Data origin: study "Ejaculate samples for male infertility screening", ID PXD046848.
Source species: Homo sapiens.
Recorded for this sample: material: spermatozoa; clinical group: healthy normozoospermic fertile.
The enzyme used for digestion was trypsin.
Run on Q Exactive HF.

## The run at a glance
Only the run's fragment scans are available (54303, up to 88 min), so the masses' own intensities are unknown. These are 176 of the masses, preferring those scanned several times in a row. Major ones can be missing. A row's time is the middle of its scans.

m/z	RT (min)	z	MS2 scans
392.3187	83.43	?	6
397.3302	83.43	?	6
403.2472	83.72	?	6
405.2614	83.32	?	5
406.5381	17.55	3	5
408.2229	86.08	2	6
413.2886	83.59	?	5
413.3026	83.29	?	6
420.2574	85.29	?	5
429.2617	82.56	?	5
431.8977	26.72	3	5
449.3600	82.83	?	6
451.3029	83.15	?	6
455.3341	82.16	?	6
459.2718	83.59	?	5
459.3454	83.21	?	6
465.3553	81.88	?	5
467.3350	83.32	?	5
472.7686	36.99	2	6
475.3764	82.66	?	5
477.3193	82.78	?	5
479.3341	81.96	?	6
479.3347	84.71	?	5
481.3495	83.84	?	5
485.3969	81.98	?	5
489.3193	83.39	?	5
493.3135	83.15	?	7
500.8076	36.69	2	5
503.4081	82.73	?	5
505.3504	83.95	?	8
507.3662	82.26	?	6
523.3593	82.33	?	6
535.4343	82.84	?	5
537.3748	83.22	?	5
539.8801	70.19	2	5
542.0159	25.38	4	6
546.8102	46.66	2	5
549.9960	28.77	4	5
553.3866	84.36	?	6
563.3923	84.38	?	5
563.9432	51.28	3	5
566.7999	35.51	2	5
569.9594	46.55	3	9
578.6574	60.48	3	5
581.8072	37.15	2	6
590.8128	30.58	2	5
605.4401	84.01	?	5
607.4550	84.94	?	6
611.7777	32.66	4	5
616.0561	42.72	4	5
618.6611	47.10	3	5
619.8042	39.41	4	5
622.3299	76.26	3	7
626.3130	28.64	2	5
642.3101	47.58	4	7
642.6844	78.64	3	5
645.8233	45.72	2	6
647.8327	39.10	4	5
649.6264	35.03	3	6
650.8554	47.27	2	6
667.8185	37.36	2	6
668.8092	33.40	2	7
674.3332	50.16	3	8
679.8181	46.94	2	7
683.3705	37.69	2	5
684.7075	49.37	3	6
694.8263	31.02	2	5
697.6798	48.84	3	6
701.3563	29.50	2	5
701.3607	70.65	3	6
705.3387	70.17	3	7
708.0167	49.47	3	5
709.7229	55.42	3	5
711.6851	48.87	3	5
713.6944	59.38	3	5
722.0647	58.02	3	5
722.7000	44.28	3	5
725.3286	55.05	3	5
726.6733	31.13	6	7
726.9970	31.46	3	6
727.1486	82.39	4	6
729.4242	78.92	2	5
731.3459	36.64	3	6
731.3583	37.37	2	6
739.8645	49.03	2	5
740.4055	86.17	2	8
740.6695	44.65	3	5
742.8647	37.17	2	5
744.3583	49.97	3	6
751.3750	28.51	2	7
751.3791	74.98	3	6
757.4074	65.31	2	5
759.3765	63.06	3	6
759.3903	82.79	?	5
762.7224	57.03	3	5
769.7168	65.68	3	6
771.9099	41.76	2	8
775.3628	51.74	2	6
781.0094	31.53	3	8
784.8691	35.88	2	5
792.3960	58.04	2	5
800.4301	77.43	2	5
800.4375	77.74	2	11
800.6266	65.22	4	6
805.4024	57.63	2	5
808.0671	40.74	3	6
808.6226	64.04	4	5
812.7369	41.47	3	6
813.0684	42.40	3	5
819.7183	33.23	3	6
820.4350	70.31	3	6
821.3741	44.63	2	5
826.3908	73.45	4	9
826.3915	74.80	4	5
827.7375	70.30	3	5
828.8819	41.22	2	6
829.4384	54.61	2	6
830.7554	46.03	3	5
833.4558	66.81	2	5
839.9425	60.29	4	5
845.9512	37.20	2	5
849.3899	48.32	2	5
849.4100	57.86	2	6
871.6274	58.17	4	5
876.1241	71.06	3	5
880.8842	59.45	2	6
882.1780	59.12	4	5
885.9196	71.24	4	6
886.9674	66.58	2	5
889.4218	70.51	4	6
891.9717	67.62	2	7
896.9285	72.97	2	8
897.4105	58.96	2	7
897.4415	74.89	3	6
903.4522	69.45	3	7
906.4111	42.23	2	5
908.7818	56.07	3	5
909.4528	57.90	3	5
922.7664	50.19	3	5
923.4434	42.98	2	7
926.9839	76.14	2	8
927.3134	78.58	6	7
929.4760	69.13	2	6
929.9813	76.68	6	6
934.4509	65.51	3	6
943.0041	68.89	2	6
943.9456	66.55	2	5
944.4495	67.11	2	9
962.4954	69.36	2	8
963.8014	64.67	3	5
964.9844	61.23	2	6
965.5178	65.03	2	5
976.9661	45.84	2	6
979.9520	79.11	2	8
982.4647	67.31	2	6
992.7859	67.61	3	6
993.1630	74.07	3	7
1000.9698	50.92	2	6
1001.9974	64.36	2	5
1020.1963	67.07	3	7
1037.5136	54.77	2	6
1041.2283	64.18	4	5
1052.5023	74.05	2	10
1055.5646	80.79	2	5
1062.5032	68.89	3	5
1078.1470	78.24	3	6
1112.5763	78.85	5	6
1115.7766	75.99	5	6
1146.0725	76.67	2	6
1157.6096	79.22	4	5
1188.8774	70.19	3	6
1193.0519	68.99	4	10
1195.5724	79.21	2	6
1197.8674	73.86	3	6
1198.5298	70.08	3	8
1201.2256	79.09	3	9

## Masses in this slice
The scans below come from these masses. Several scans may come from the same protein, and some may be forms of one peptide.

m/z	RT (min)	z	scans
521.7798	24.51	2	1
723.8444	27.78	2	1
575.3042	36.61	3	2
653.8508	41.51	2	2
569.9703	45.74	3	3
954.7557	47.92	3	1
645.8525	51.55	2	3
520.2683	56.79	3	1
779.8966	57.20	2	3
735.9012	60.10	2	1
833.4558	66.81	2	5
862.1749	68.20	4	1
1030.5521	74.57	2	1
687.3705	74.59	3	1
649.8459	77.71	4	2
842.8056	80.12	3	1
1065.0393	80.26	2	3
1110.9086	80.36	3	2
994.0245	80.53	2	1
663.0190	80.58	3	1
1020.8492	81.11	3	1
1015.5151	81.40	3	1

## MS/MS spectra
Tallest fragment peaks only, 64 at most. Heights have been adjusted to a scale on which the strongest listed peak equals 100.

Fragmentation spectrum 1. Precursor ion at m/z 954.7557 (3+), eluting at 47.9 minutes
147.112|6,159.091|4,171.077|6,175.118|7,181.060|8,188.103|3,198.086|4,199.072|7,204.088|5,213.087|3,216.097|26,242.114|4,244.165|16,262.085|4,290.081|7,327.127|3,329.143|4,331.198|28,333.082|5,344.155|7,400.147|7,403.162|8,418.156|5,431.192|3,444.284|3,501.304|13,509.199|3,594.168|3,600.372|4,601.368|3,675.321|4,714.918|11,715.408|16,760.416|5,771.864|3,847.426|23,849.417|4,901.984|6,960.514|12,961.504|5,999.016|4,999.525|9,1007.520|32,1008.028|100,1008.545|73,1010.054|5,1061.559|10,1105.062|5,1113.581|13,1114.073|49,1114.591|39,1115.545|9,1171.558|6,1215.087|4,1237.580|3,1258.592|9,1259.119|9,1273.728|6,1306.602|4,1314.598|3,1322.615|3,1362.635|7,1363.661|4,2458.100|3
Peak labels:
y3: 331.198
y8: 847.426
y2: 244.165
y5: 501.304
y9: 960.514
y10: 1061.559
y13: 1362.635
y1: 147.112
y7: 760.416
b3-H2O: 242.114
b7: 675.321
b4-H2O: 329.143
y6: 600.372
y4: 444.284
Possible identities:
* ASTSTNIC(cam)ELC(cam)TC(cam)GDETLSC(cam)VGLSPK picked at isotope +2 | highly likely, 90%
Protein: Leucine-rich repeat-containing protein 37B (LRRC37B, Q96QE4)

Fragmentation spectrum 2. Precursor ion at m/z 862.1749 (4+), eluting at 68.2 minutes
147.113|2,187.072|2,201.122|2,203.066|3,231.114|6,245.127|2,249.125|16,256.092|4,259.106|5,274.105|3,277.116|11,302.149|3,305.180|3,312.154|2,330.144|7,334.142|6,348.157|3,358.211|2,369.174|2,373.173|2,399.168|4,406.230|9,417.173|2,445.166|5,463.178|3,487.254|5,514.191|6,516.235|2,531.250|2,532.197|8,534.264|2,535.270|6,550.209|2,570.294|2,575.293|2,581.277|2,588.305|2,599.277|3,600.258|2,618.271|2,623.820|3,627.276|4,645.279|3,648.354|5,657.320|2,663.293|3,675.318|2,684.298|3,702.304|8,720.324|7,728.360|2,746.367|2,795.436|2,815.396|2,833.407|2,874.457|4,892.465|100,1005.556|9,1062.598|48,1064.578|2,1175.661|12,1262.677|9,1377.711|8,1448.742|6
Peak labels: no ion series assigned
Possible identities: unknown

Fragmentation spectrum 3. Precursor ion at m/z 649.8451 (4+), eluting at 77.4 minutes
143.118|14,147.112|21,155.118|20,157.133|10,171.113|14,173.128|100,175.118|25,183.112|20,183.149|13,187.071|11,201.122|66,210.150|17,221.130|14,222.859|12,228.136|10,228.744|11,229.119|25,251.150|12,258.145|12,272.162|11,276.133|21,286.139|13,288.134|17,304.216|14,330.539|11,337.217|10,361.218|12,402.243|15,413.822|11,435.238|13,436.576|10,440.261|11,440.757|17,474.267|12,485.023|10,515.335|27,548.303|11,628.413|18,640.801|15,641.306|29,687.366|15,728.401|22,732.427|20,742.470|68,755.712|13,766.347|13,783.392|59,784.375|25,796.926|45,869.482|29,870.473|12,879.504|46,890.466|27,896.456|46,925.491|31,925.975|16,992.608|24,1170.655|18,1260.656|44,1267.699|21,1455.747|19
Peak labels:
a2: 173.128
y6: 742.470
b2: 201.122
y7: 879.504
y13(2+): 796.926
y15(2+): 925.491
y4: 515.335
y1: 175.118
y8: 992.608
y12(2+): 728.401
b2-H2O: 183.112
y5: 628.413
y3: 402.243
SLG internal: 258.145
y7(2+): 440.261
LGT internal: 272.162
Possible identities:
* LSLGTFQAWHGMQFLHNLILNR | almost certain, 99%
Protein: Leucine-rich repeat-containing protein 37B (LRRC37B, Q96QE4)

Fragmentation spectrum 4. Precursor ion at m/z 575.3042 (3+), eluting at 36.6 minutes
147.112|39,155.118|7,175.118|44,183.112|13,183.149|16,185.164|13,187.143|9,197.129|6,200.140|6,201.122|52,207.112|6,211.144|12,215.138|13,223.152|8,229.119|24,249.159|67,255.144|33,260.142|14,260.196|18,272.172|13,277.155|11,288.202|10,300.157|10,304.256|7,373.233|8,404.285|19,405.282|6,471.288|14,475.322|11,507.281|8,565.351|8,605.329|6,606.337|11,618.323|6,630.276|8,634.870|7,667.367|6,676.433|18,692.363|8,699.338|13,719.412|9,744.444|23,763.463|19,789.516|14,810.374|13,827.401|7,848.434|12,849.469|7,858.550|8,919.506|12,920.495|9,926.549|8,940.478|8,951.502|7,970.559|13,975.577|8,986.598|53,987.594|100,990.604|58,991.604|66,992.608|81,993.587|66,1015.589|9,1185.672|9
Peak labels:
a2: 249.159
y1: 147.112
y2: 260.196
y6: 676.433
y7: 789.516
b2: 277.155
y11: 1185.672
y8: 926.549
Possible identities:
* YLDM(ox)GTTHITLTTLK | highly likely, 90%
Protein: Leucine-rich repeat-containing protein 37B (LRRC37B, Q96QE4)

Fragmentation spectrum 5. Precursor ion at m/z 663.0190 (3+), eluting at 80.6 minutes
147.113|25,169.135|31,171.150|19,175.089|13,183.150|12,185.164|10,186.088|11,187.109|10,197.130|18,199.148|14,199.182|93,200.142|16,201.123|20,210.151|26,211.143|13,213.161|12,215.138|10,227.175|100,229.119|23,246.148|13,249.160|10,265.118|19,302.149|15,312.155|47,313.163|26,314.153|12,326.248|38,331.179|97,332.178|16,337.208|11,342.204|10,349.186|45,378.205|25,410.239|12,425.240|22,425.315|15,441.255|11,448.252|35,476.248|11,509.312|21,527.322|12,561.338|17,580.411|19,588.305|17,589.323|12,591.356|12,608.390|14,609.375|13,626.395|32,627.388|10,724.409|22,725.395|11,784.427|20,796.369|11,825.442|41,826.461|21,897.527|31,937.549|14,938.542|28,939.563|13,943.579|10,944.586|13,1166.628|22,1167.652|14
Peak labels:
y1: 147.113
a2: 200.142
y3: 441.255
b8-NH3: 796.369
Possible identities:
* NLDSNAVVIMVNYIFFK | about even, 60%
Protein: Plasma serine protease inhibitor (SERPINA5, P05154), if the peptide is right

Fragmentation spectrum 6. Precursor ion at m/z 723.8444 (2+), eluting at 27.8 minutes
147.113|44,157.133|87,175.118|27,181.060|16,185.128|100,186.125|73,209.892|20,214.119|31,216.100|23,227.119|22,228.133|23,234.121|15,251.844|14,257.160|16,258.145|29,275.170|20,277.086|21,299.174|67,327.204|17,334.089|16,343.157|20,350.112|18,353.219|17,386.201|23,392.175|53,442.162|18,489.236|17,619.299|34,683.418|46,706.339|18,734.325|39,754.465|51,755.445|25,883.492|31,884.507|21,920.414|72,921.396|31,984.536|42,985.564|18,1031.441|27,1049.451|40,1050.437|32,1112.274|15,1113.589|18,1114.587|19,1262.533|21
Peak labels:
b2: 185.128
a2: 157.133
NV-CO internal: 186.125
y7: 920.414
b3: 299.174
y1: 147.113
y8: 1049.451
y6: 734.325
y5: 619.299
NV internal: 214.119
y2-NH3: 258.145
y8-H2O: 1031.441
LN internal: 228.133
y3-NH3: 386.201
y2: 275.170
LNV internal: 327.204
y2-H2O: 257.160
Possible identities:
* ALNVEWDTDQQK | almost certain, 99%
Protein: Leucine-rich repeat-containing protein 37B (LRRC37B, Q96QE4)

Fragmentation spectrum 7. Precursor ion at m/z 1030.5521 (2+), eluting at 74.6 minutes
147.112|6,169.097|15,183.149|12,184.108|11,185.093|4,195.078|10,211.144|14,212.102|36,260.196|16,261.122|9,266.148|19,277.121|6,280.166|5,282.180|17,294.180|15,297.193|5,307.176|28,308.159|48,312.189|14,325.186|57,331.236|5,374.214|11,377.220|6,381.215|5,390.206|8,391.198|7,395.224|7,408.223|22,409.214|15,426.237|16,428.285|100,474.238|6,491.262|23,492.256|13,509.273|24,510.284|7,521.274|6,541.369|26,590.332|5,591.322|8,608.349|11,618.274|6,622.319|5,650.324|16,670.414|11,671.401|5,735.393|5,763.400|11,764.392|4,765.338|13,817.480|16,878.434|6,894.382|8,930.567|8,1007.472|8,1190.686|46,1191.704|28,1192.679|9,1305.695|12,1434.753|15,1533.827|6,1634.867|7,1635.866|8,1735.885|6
Peak labels:
y4: 428.285
b3: 325.186
b3-NH3: 308.159
y10: 1190.686
b2: 212.102
b3-H2O: 307.176
y5: 541.369
b5-H2O: 509.273
b4-H2O: 408.223
LPA internal: 282.180
y7: 817.480
y2: 260.196
b4: 426.237
y12: 1434.753
b4-NH3: 409.214
PLT-H2O internal: 294.180
PA internal: 169.097
PLT internal: 312.189
PL internal: 211.144
PL-CO internal: 183.149
y11: 1305.695
b6-H2O: 608.349
a2: 184.108
y6: 670.414
PYLFEL internal: 763.400
b2-NH3: 195.078
PY internal: 261.122
y14 13C: 1635.866
y8: 930.567
y14: 1634.867
y13: 1533.827
y15: 1735.885
PYLF internal: 521.274
y1: 147.112
a3: 297.193
y3: 331.236
Possible identities:
* NPLTTVEDPYLFELPALK | almost certain, 99%
Protein: Leucine-rich repeat-containing protein 37B (LRRC37B, Q96QE4)

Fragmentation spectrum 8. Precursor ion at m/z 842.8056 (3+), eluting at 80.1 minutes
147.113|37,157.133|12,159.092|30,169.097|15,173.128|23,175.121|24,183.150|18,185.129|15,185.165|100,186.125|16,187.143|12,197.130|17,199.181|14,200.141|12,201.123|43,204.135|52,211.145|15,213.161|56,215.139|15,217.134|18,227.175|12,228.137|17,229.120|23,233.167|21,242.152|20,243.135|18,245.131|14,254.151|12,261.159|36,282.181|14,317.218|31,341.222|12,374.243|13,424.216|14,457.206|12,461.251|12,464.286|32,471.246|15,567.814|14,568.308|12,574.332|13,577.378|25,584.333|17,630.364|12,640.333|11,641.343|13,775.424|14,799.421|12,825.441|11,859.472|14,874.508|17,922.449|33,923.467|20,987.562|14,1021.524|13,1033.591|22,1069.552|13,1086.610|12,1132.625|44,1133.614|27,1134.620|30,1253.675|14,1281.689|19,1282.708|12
Peak labels:
a2: 185.165
b2: 213.161
y2: 204.135
y10: 1132.625
y1: 147.113
y4: 464.286
y3: 317.218
b9: 1134.620
y5: 577.378
b10: 1281.689
b7: 874.508
y2-H2O: 186.125
b9(2+): 567.814
b8: 987.562
b10(2+): 641.343
ILF internal: 374.243
b5: 630.364
DNNI internal: 457.206
NIL internal: 341.222
Possible identities:
* LVFNRPFLM(ox)FIVDNNILFLGK | almost certain, 99%
Protein: Plasma serine protease inhibitor (SERPINA5, P05154)

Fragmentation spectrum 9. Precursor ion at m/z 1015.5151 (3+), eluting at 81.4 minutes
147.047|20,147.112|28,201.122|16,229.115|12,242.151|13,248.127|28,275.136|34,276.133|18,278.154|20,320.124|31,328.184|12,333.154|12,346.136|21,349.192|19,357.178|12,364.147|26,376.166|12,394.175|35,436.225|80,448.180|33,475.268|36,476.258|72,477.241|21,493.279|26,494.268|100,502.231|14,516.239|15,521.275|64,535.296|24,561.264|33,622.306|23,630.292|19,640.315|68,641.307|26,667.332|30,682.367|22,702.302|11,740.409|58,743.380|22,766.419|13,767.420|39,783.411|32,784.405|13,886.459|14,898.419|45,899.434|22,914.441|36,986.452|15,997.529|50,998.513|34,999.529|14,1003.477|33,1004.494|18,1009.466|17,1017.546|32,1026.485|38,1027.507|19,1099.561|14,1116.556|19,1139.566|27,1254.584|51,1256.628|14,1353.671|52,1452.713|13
Peak labels:
y4: 436.225
y12: 1353.671
y11: 1254.584
y8: 898.419
y9: 1026.485
b9-H2O: 914.441
b5: 561.264
b10: 1003.477
b4: 448.180
y7: 783.411
b3: 320.124
y1: 147.112
y10: 1139.566
FTD internal: 364.147
y5: 535.296
y6: 682.367
b7-H2O: 743.380
FTD-H2O internal: 346.136
y2: 278.154
y3: 349.192
b11: 1116.556
b6-H2O: 630.292
y9-NH3: 1009.466
b10-NH3: 986.452
b11-NH3: 1099.561
y13: 1452.713
GFQ internal: 333.154
DLV internal: 328.184
DLQ internal: 357.178
Possible identities:
* DGFQLSLGNALFTDLVVDLQDTFVSAMK | almost certain, 99%
Protein: Plasma serine protease inhibitor (SERPINA5, P05154)

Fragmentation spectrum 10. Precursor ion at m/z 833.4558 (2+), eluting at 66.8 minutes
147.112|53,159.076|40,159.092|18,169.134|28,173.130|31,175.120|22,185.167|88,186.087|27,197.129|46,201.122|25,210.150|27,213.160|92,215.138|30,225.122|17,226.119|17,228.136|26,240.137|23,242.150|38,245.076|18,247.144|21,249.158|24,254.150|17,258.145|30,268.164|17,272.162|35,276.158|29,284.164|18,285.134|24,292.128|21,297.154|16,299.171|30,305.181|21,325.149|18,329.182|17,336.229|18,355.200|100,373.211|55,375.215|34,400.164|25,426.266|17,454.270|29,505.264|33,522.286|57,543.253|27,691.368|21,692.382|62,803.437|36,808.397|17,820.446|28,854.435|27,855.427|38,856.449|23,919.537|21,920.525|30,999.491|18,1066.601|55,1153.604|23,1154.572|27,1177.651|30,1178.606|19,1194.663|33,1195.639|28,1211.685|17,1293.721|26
Peak labels:
b4-H2O: 355.200
y4: 522.286
b4: 373.211
y9: 1066.601
y1: 147.112
b2: 159.076
y7-NH3: 803.437
b3: 272.162
y4-NH3: 505.264
y10: 1194.663
y2-H2O: 258.145
QGI internal: 299.171
y10-NH3: 1177.651
y2: 276.158
b5-H2O: 454.270
y7: 820.446
y11: 1293.721
y8: 919.537
b3-H2O: 254.150
TVQ internal: 329.182
Possible identities:
* SALTVQFVQGIFVEK | highly likely, 90%
Protein: Ras-related protein Rap-1b (RAP1B, P61224) (or a close relative)

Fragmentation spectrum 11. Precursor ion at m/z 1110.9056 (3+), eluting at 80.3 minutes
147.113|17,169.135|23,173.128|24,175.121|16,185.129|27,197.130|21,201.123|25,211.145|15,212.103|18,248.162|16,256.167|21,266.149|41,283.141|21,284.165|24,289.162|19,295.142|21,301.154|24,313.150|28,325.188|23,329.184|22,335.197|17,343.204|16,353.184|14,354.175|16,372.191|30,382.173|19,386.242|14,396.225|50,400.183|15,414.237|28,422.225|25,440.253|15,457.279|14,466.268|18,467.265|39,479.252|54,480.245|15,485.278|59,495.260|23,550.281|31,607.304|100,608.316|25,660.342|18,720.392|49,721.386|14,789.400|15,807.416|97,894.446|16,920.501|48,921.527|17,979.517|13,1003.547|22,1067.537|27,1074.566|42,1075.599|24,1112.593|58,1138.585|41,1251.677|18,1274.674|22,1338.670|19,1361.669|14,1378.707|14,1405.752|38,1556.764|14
Peak labels:
y7: 607.304
y9: 807.416
b6: 485.278
y5: 479.252
b5-H2O: 396.225
y8: 720.392
y10: 920.501
y12: 1138.585
b6-H2O: 467.265
y6: 550.281
b5: 414.237
PSQ internal: 313.150
y11: 1067.537
b2: 185.129
SI internal: 201.123
y4: 422.225
ASAA internal: 301.154
SI-CO internal: 173.128
PV-CO internal: 169.135
b4-H2O: 325.188
SIFF internal: 495.260
y11-CH4SO: 1003.547
QSI internal: 329.184
PV internal: 197.130
b3: 256.167
PSQ-H2O internal: 295.142
y14: 1338.670
y13: 1251.677
PSQSIF internal: 660.342
y3: 335.197
y1: 147.113
b4: 343.204
y2: 248.162
y9-H2O: 789.400
PSQS internal: 400.183
b14: 1378.707
y16: 1556.764
a5: 386.242
b14-NH3: 1361.669
a6: 457.279
b11-H2O: 979.517
Possible identities:
* ALASAAPSQSIFFSPVSISMSLAM(ox)LSLGAGSSTK | almost certain, 99%
Protein: Plasma serine protease inhibitor (SERPINA5, P05154)

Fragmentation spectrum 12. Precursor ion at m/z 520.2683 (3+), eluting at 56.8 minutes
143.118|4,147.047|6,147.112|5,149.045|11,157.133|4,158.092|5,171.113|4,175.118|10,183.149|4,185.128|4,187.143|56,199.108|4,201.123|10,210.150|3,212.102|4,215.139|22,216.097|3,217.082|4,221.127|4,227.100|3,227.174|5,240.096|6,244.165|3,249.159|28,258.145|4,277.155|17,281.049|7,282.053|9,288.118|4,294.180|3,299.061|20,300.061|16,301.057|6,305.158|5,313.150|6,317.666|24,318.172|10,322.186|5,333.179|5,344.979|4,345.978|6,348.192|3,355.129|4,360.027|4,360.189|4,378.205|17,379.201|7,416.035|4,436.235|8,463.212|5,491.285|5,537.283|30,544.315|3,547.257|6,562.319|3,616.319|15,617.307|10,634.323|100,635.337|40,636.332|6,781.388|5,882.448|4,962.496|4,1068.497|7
Peak labels:
y5: 634.323
a2: 187.143
y4: 537.283
LY-CO internal: 249.159
y5(2+): 317.666
b2: 215.139
b3: 378.205
LY internal: 277.155
y5-H2O: 616.319
y5-NH3: 617.307
y1: 175.118
y3: 436.235
y9: 1068.497
PTN internal: 313.150
y1-NH3: 158.092
y6: 781.388
y2: 322.186
b4: 491.285
y2-NH3: 305.158
LA internal: 185.128
PT-CO internal: 171.113
PT internal: 199.108
DT internal: 217.082
y7: 882.448
b3-H2O: 360.189
LA-CO internal: 157.133
ADT internal: 288.118
TN internal: 216.097
b5: 562.319
YLA internal: 348.192
b5-H2O: 544.315
Possible identities:
* TLYLADTFPTNFR | almost certain, 99%
Protein: Plasma serine protease inhibitor (SERPINA5, P05154)

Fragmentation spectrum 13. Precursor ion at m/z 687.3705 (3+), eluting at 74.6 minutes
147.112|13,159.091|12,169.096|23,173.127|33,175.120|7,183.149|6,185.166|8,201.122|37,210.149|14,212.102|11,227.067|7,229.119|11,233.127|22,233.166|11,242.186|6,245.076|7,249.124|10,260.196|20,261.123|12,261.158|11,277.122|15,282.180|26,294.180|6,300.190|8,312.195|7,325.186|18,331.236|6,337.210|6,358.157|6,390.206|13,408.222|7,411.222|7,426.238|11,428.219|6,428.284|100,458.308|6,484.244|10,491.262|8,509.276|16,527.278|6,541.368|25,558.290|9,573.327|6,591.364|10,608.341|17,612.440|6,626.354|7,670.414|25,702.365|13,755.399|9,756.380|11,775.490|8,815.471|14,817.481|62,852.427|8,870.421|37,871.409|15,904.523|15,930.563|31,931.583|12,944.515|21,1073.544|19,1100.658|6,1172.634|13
The same neutral mass as scan 7, at another charge and at about the same time. Recurring here: that scan's y1, y2, y3, y4, y5, y6, y7 and y8.
Peak labels:
y4: 428.284
y7: 817.481
b8: 870.421
TV internal: 201.122
TV-CO internal: 173.127
y8: 930.563
LPA internal: 282.180
y5: 541.368
y6: 670.414
PA internal: 169.096
PY-CO internal: 233.127
y2: 260.196
b3: 325.186
b6-H2O: 608.341
b5-H2O: 509.276
y1: 147.112
PY internal: 261.123
VE internal: 229.119
b2: 212.102
b4: 426.238
LF internal: 261.158
LF-CO internal: 233.166
b7: 755.399
ELPA internal: 411.222
ED-H2O internal: 227.067
ED internal: 245.076
b4-H2O: 408.222
b6: 626.354
b5: 527.278
y3: 331.236
y2-H2O: 242.186
Possible identities:
* NPLTTVEDPYLFELPALK | almost certain, 99%
Protein: Leucine-rich repeat-containing protein 37B (LRRC37B, Q96QE4)

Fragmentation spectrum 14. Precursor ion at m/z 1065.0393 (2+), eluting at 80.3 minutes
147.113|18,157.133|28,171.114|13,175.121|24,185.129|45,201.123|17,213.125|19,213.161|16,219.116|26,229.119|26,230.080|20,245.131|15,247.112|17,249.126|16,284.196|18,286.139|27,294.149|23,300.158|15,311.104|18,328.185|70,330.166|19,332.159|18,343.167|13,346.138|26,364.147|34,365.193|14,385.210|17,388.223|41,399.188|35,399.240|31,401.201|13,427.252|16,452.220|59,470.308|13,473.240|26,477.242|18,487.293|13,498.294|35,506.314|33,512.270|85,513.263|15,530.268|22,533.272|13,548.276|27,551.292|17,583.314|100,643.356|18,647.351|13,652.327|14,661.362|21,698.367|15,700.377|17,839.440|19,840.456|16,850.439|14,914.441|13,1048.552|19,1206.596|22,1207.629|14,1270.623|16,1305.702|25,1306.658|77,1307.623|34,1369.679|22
Peak labels:
y4: 452.220
b2: 185.129
y4-CH4SO: 388.223
a2: 157.133
b5: 548.276
y2: 294.149
y12: 1369.679
b5-H2O: 530.268
b6: 661.362
TDL internal: 330.166
b6-H2O: 643.356
y1: 147.113
LFTD internal: 477.242
y5: 551.292
y11: 1270.623
y6: 698.367
y8-CH4SO: 850.439
y3: 365.193
y5-CH4SO: 487.293
y5-H2O: 533.272
y8: 914.441
Possible identities:
* ALFTDLVVDLQDTFVSAM(ox)K | almost certain, 99%
Protein: Plasma serine protease inhibitor (SERPINA5, P05154)

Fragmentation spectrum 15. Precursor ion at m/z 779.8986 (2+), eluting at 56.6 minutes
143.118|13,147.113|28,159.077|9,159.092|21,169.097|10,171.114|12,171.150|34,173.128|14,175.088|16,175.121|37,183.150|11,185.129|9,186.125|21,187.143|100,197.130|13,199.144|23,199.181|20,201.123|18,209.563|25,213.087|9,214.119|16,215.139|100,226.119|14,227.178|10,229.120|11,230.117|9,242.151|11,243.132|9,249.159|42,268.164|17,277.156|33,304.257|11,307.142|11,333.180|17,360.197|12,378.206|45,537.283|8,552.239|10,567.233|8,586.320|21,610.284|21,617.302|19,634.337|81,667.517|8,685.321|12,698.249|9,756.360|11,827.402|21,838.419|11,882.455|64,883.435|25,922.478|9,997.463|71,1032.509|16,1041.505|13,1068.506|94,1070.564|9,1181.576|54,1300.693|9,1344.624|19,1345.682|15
Same neutral mass as scan 12, at another charge and at about the same time. The peaks in common include that scan's b2, b3, y1, y4, y5 and y7.
Peak labels:
b2: 215.139
a2: 187.143
y5: 634.337
y7: 882.455
b3: 378.206
y1: 175.121
LY internal: 277.156
b2-H2O: 197.130
b3-H2O: 360.197
LA internal: 185.129
y4: 537.283
Possible identities:
* TLYLADTFPTNFR | almost certain, 99%
Protein: Plasma serine protease inhibitor (SERPINA5, P05154)

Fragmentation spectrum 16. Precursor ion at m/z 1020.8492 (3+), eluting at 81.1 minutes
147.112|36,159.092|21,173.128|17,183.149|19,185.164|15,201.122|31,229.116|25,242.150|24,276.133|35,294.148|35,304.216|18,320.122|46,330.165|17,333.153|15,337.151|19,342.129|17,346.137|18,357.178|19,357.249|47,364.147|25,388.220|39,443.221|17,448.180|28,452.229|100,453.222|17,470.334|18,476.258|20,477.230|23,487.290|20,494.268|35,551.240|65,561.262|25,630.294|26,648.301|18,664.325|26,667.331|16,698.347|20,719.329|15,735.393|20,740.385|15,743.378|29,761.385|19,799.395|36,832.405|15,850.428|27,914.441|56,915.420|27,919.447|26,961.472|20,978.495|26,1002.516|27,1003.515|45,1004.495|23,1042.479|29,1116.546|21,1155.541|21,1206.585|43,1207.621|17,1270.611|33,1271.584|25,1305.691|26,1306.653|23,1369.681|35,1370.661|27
Relative to scan 9, this peptide measures about 16.00 Da heavier. Shared peaks include that scan's b3, b4, b5 and y1. Shifted by that mass: that scan's y2 to 294.148, y8 to 914.441, y9 to 1042.479, y11 to 1270.611, y12 to 1369.681.
Peak labels:
y8: 914.441
b3: 320.122
y4-CH4SO: 388.220
y1: 147.112
y7: 799.395
y2: 294.148
y12: 1369.681
y11: 1270.611
y9: 1042.479
b7-H2O: 743.378
b4: 448.180
y8-CH4SO: 850.428
b9-NH3: 915.420
b6-H2O: 630.294
FTD internal: 364.147
b5: 561.262
LFTD internal: 477.230
y6: 698.347
y5-CH4SO: 487.290
DLQ internal: 357.178
b7: 761.385
b6: 648.301
FTD-H2O internal: 346.137
TDL internal: 330.165
GFQ internal: 333.153
Possible identities:
* DGFQLSLGNALFTDLVVDLQDTFVSAM(ox)K | highly likely, 90%
Protein: Plasma serine protease inhibitor (SERPINA5, P05154)

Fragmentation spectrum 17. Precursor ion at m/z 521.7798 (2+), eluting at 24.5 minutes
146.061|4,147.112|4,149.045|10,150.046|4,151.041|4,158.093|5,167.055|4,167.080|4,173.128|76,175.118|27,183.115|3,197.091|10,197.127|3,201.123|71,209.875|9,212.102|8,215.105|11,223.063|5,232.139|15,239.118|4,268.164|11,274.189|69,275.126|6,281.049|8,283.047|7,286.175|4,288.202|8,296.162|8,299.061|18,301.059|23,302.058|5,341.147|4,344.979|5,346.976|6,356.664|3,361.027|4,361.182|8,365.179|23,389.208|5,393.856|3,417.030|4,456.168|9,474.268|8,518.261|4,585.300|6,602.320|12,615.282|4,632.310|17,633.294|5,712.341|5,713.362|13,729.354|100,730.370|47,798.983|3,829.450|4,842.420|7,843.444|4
Peak labels:
y6: 729.354
a2: 173.128
b2: 201.123
y2: 274.189
y1: 175.118
y6(2+): 365.179
y5: 632.310
DV internal: 215.105
PN internal: 212.102
y1-NH3: 158.093
y3: 389.208
PNE internal: 341.147
y5-NH3: 615.282
y4: 518.261
y6-NH3(2+): 356.664
b2-H2O: 183.115
Possible identities:
* SLIPNEDVR | almost certain, 99%
Protein: Leucine-rich repeat-containing protein 37B (LRRC37B, Q96QE4)

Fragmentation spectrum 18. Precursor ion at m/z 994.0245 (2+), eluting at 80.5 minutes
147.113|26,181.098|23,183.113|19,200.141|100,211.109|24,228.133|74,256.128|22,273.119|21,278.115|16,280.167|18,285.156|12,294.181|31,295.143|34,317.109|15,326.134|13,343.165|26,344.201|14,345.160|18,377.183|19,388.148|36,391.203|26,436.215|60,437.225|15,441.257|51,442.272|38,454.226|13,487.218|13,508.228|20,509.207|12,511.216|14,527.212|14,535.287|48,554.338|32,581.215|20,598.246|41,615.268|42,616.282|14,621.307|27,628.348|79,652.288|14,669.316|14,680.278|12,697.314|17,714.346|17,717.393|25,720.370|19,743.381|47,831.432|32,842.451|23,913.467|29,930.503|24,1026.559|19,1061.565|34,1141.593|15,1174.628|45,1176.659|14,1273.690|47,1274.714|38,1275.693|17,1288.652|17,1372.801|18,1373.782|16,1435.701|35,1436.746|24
Peak labels:
a2: 200.141
b2: 228.133
y3: 441.257
y10: 1273.690
y9: 1174.628
b6: 615.268
b6-NH3: 598.246
DSNA internal: 388.148
y8: 1061.565
FF internal: 295.143
y4: 554.338
y6: 831.432
y2: 294.181
y7-NH3: 913.467
y1: 147.113
b3: 343.165
y5: 717.393
y7: 930.503
b2-NH3: 211.109
SNA internal: 273.119
VNY internal: 377.183
MVN internal: 345.160
b7: 714.346
b7-NH3: 697.314
NY internal: 278.115
DSN internal: 317.109
VIM internal: 344.201
b5-NH3: 527.212
b3-NH3: 326.134
NAV internal: 285.156
Possible identities:
* NLDSNAVVIMVNYIFFK | almost certain, 99%
Protein: Plasma serine protease inhibitor (SERPINA5, P05154)

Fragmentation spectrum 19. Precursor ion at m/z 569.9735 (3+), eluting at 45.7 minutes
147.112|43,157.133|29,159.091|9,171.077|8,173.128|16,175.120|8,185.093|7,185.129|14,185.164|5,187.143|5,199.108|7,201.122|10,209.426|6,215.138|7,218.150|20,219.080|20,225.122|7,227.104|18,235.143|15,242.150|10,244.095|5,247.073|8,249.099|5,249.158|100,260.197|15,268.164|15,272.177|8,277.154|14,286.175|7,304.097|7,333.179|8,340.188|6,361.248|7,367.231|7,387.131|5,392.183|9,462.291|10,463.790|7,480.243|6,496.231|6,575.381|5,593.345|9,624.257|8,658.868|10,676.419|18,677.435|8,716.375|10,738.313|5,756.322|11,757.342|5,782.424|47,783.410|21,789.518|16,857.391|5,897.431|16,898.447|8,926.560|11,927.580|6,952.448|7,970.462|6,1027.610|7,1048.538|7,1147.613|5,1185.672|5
Relative to scan 4, this peptide measures about 15.99 Da lighter. The peaks in common include scan 4's b2, y1, y2, y6, y7, y8 and y11.
Peak labels:
a2: 249.158
y1: 147.112
y6: 676.419
y7: 789.518
y2: 260.197
b2: 277.154
y8: 926.560
y4: 462.291
y13(2+): 716.375
y12(2+): 658.868
b3: 392.183
y11(2+): 593.345
y3: 361.248
y8(2+): 463.790
DMG internal: 304.097
y9: 1027.610
y11: 1185.672
y5: 575.381
Possible identities:
* YLDMGTTHITLTTLK | almost certain, 99%
Protein: Leucine-rich repeat-containing protein 37B (LRRC37B, Q96QE4)

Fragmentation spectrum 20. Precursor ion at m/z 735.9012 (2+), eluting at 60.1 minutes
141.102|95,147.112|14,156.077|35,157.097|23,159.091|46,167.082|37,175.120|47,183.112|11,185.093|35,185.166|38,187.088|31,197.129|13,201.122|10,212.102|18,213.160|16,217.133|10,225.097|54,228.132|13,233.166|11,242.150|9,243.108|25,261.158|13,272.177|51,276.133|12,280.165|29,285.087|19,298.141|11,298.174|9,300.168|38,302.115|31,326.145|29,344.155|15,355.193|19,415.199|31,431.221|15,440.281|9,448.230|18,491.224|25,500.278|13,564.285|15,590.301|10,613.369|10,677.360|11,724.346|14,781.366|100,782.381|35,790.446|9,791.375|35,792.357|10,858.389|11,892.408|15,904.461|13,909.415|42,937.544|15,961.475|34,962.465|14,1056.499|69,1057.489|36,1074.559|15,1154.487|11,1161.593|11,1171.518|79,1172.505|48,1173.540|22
Peak labels:
y2-H2O: 225.097
a2: 185.166
y7: 791.375
y1: 156.077
y9: 961.475
LPS-H2O internal: 280.165
y3-H2O: 326.145
y4: 491.224
y2: 243.108
b2: 213.160
y3: 344.155
y10: 1074.559
y8: 904.461
y13-H2O(2+): 677.360
y11: 1161.593
y5: 590.301
LPS internal: 298.174
Possible identities:
* VLPSLGISNVFTSH | almost certain, 99%
Protein: Plasma serine protease inhibitor (SERPINA5, P05154)

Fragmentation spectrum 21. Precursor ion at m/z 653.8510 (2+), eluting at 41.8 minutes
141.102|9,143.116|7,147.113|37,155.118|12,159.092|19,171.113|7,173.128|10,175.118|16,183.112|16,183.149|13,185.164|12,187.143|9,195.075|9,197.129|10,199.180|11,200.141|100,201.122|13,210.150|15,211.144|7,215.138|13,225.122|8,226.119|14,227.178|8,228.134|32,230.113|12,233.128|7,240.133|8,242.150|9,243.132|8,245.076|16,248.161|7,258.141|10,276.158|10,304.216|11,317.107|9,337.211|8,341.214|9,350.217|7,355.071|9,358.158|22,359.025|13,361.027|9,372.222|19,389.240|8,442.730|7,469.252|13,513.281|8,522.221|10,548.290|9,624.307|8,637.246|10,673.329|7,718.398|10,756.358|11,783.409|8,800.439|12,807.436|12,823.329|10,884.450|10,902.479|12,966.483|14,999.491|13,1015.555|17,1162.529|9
Peak labels:
a2: 200.141
y1: 147.113
b2: 228.134
y8: 966.483
y8-CH4SO: 902.479
y6: 718.398
y2: 276.158
y2-H2O: 258.141
b3: 341.214
y3: 389.240
b6-NH3: 673.329
Possible identities:
* NILTM(ox)TVELEK | almost certain, 99%
Protein: Leucine-rich repeat-containing protein 37B (LRRC37B, Q96QE4)

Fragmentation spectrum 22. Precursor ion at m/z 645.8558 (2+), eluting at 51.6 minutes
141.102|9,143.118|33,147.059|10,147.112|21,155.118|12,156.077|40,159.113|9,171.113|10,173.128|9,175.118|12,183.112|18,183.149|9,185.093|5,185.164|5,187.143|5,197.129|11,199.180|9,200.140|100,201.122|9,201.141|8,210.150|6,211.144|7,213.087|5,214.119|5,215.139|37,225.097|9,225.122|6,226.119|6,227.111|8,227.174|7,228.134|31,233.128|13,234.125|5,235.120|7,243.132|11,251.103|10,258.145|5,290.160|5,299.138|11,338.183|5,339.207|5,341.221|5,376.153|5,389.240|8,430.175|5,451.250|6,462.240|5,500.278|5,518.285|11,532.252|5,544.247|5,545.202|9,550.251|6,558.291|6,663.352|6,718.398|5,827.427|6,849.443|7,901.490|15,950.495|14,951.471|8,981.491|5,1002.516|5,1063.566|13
Compared with scan 21, this peptide measures about 15.99 Da lighter. Recurring here: that scan's b2, b3, y1, y3 and y6. Moved by the same mass: that scan's y8 to 950.495.
Peak labels:
a2: 200.140
b2: 228.134
y1: 147.112
y8: 950.495
y9: 1063.566
y4: 518.285
y3: 389.240
y7: 849.443
y6: 718.398
b3: 341.221
y4-H2O: 500.278
y2-H2O: 258.145
Possible identities:
* NILTMTVELEK | almost certain, 99%
Protein: Leucine-rich repeat-containing protein 37B (LRRC37B, Q96QE4)

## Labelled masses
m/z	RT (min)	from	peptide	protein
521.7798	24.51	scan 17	SLIPNEDVR	LRRC37B
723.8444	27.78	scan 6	ALNVEWDTDQQK	LRRC37B
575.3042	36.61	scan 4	YLDM(ox)GTTHITLTTLK	LRRC37B
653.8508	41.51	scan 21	NILTM(ox)TVELEK	LRRC37B
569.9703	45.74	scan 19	YLDMGTTHITLTTLK	LRRC37B
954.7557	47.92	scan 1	ASTSTNIC(cam)ELC(cam)TC(cam)GDETLSC(cam)VGLSPK picked at isotope +2	LRRC37B
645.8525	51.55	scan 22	NILTMTVELEK	LRRC37B
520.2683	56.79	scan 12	TLYLADTFPTNFR	SERPINA5
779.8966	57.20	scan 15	TLYLADTFPTNFR	SERPINA5
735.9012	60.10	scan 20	VLPSLGISNVFTSH	SERPINA5
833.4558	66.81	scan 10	SALTVQFVQGIFVEK	RAP1B (or a close relative)
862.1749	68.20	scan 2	no label	-
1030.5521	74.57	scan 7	NPLTTVEDPYLFELPALK	LRRC37B
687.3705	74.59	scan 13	NPLTTVEDPYLFELPALK	LRRC37B
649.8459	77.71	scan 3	LSLGTFQAWHGMQFLHNLILNR	LRRC37B
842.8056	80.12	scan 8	LVFNRPFLM(ox)FIVDNNILFLGK	SERPINA5
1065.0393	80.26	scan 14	ALFTDLVVDLQDTFVSAM(ox)K	SERPINA5
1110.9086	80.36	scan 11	ALASAAPSQSIFFSPVSISMSLAM(ox)LSLGAGSSTK	SERPINA5
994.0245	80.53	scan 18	NLDSNAVVIMVNYIFFK	SERPINA5
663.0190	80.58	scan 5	NLDSNAVVIMVNYIFFK (uncertain)	SERPINA5, if the peptide is right
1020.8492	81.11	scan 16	DGFQLSLGNALFTDLVVDLQDTFVSAM(ox)K	SERPINA5
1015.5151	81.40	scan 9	DGFQLSLGNALFTDLVVDLQDTFVSAMK	SERPINA5

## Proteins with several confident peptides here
- Scans 1, 3, 4, 6, 7, 13, 17, 19, 21 and 22: 7 peptides of Leucine-rich repeat-containing protein 37B (LRRC37B, Q96QE4). These scans cover residues 514-539, 642-707, 808-816 and 861-872 of its 947 residues.
- Scans 8, 9, 11, 12, 14, 15, 16, 18 and 20: 7 peptides of Plasma serine protease inhibitor (SERPINA5, P05154). These scans cover residues 55-88, 123-163, 190-206, 317-330 and 382-402 of its 406 residues. Scan 5 may belong here too.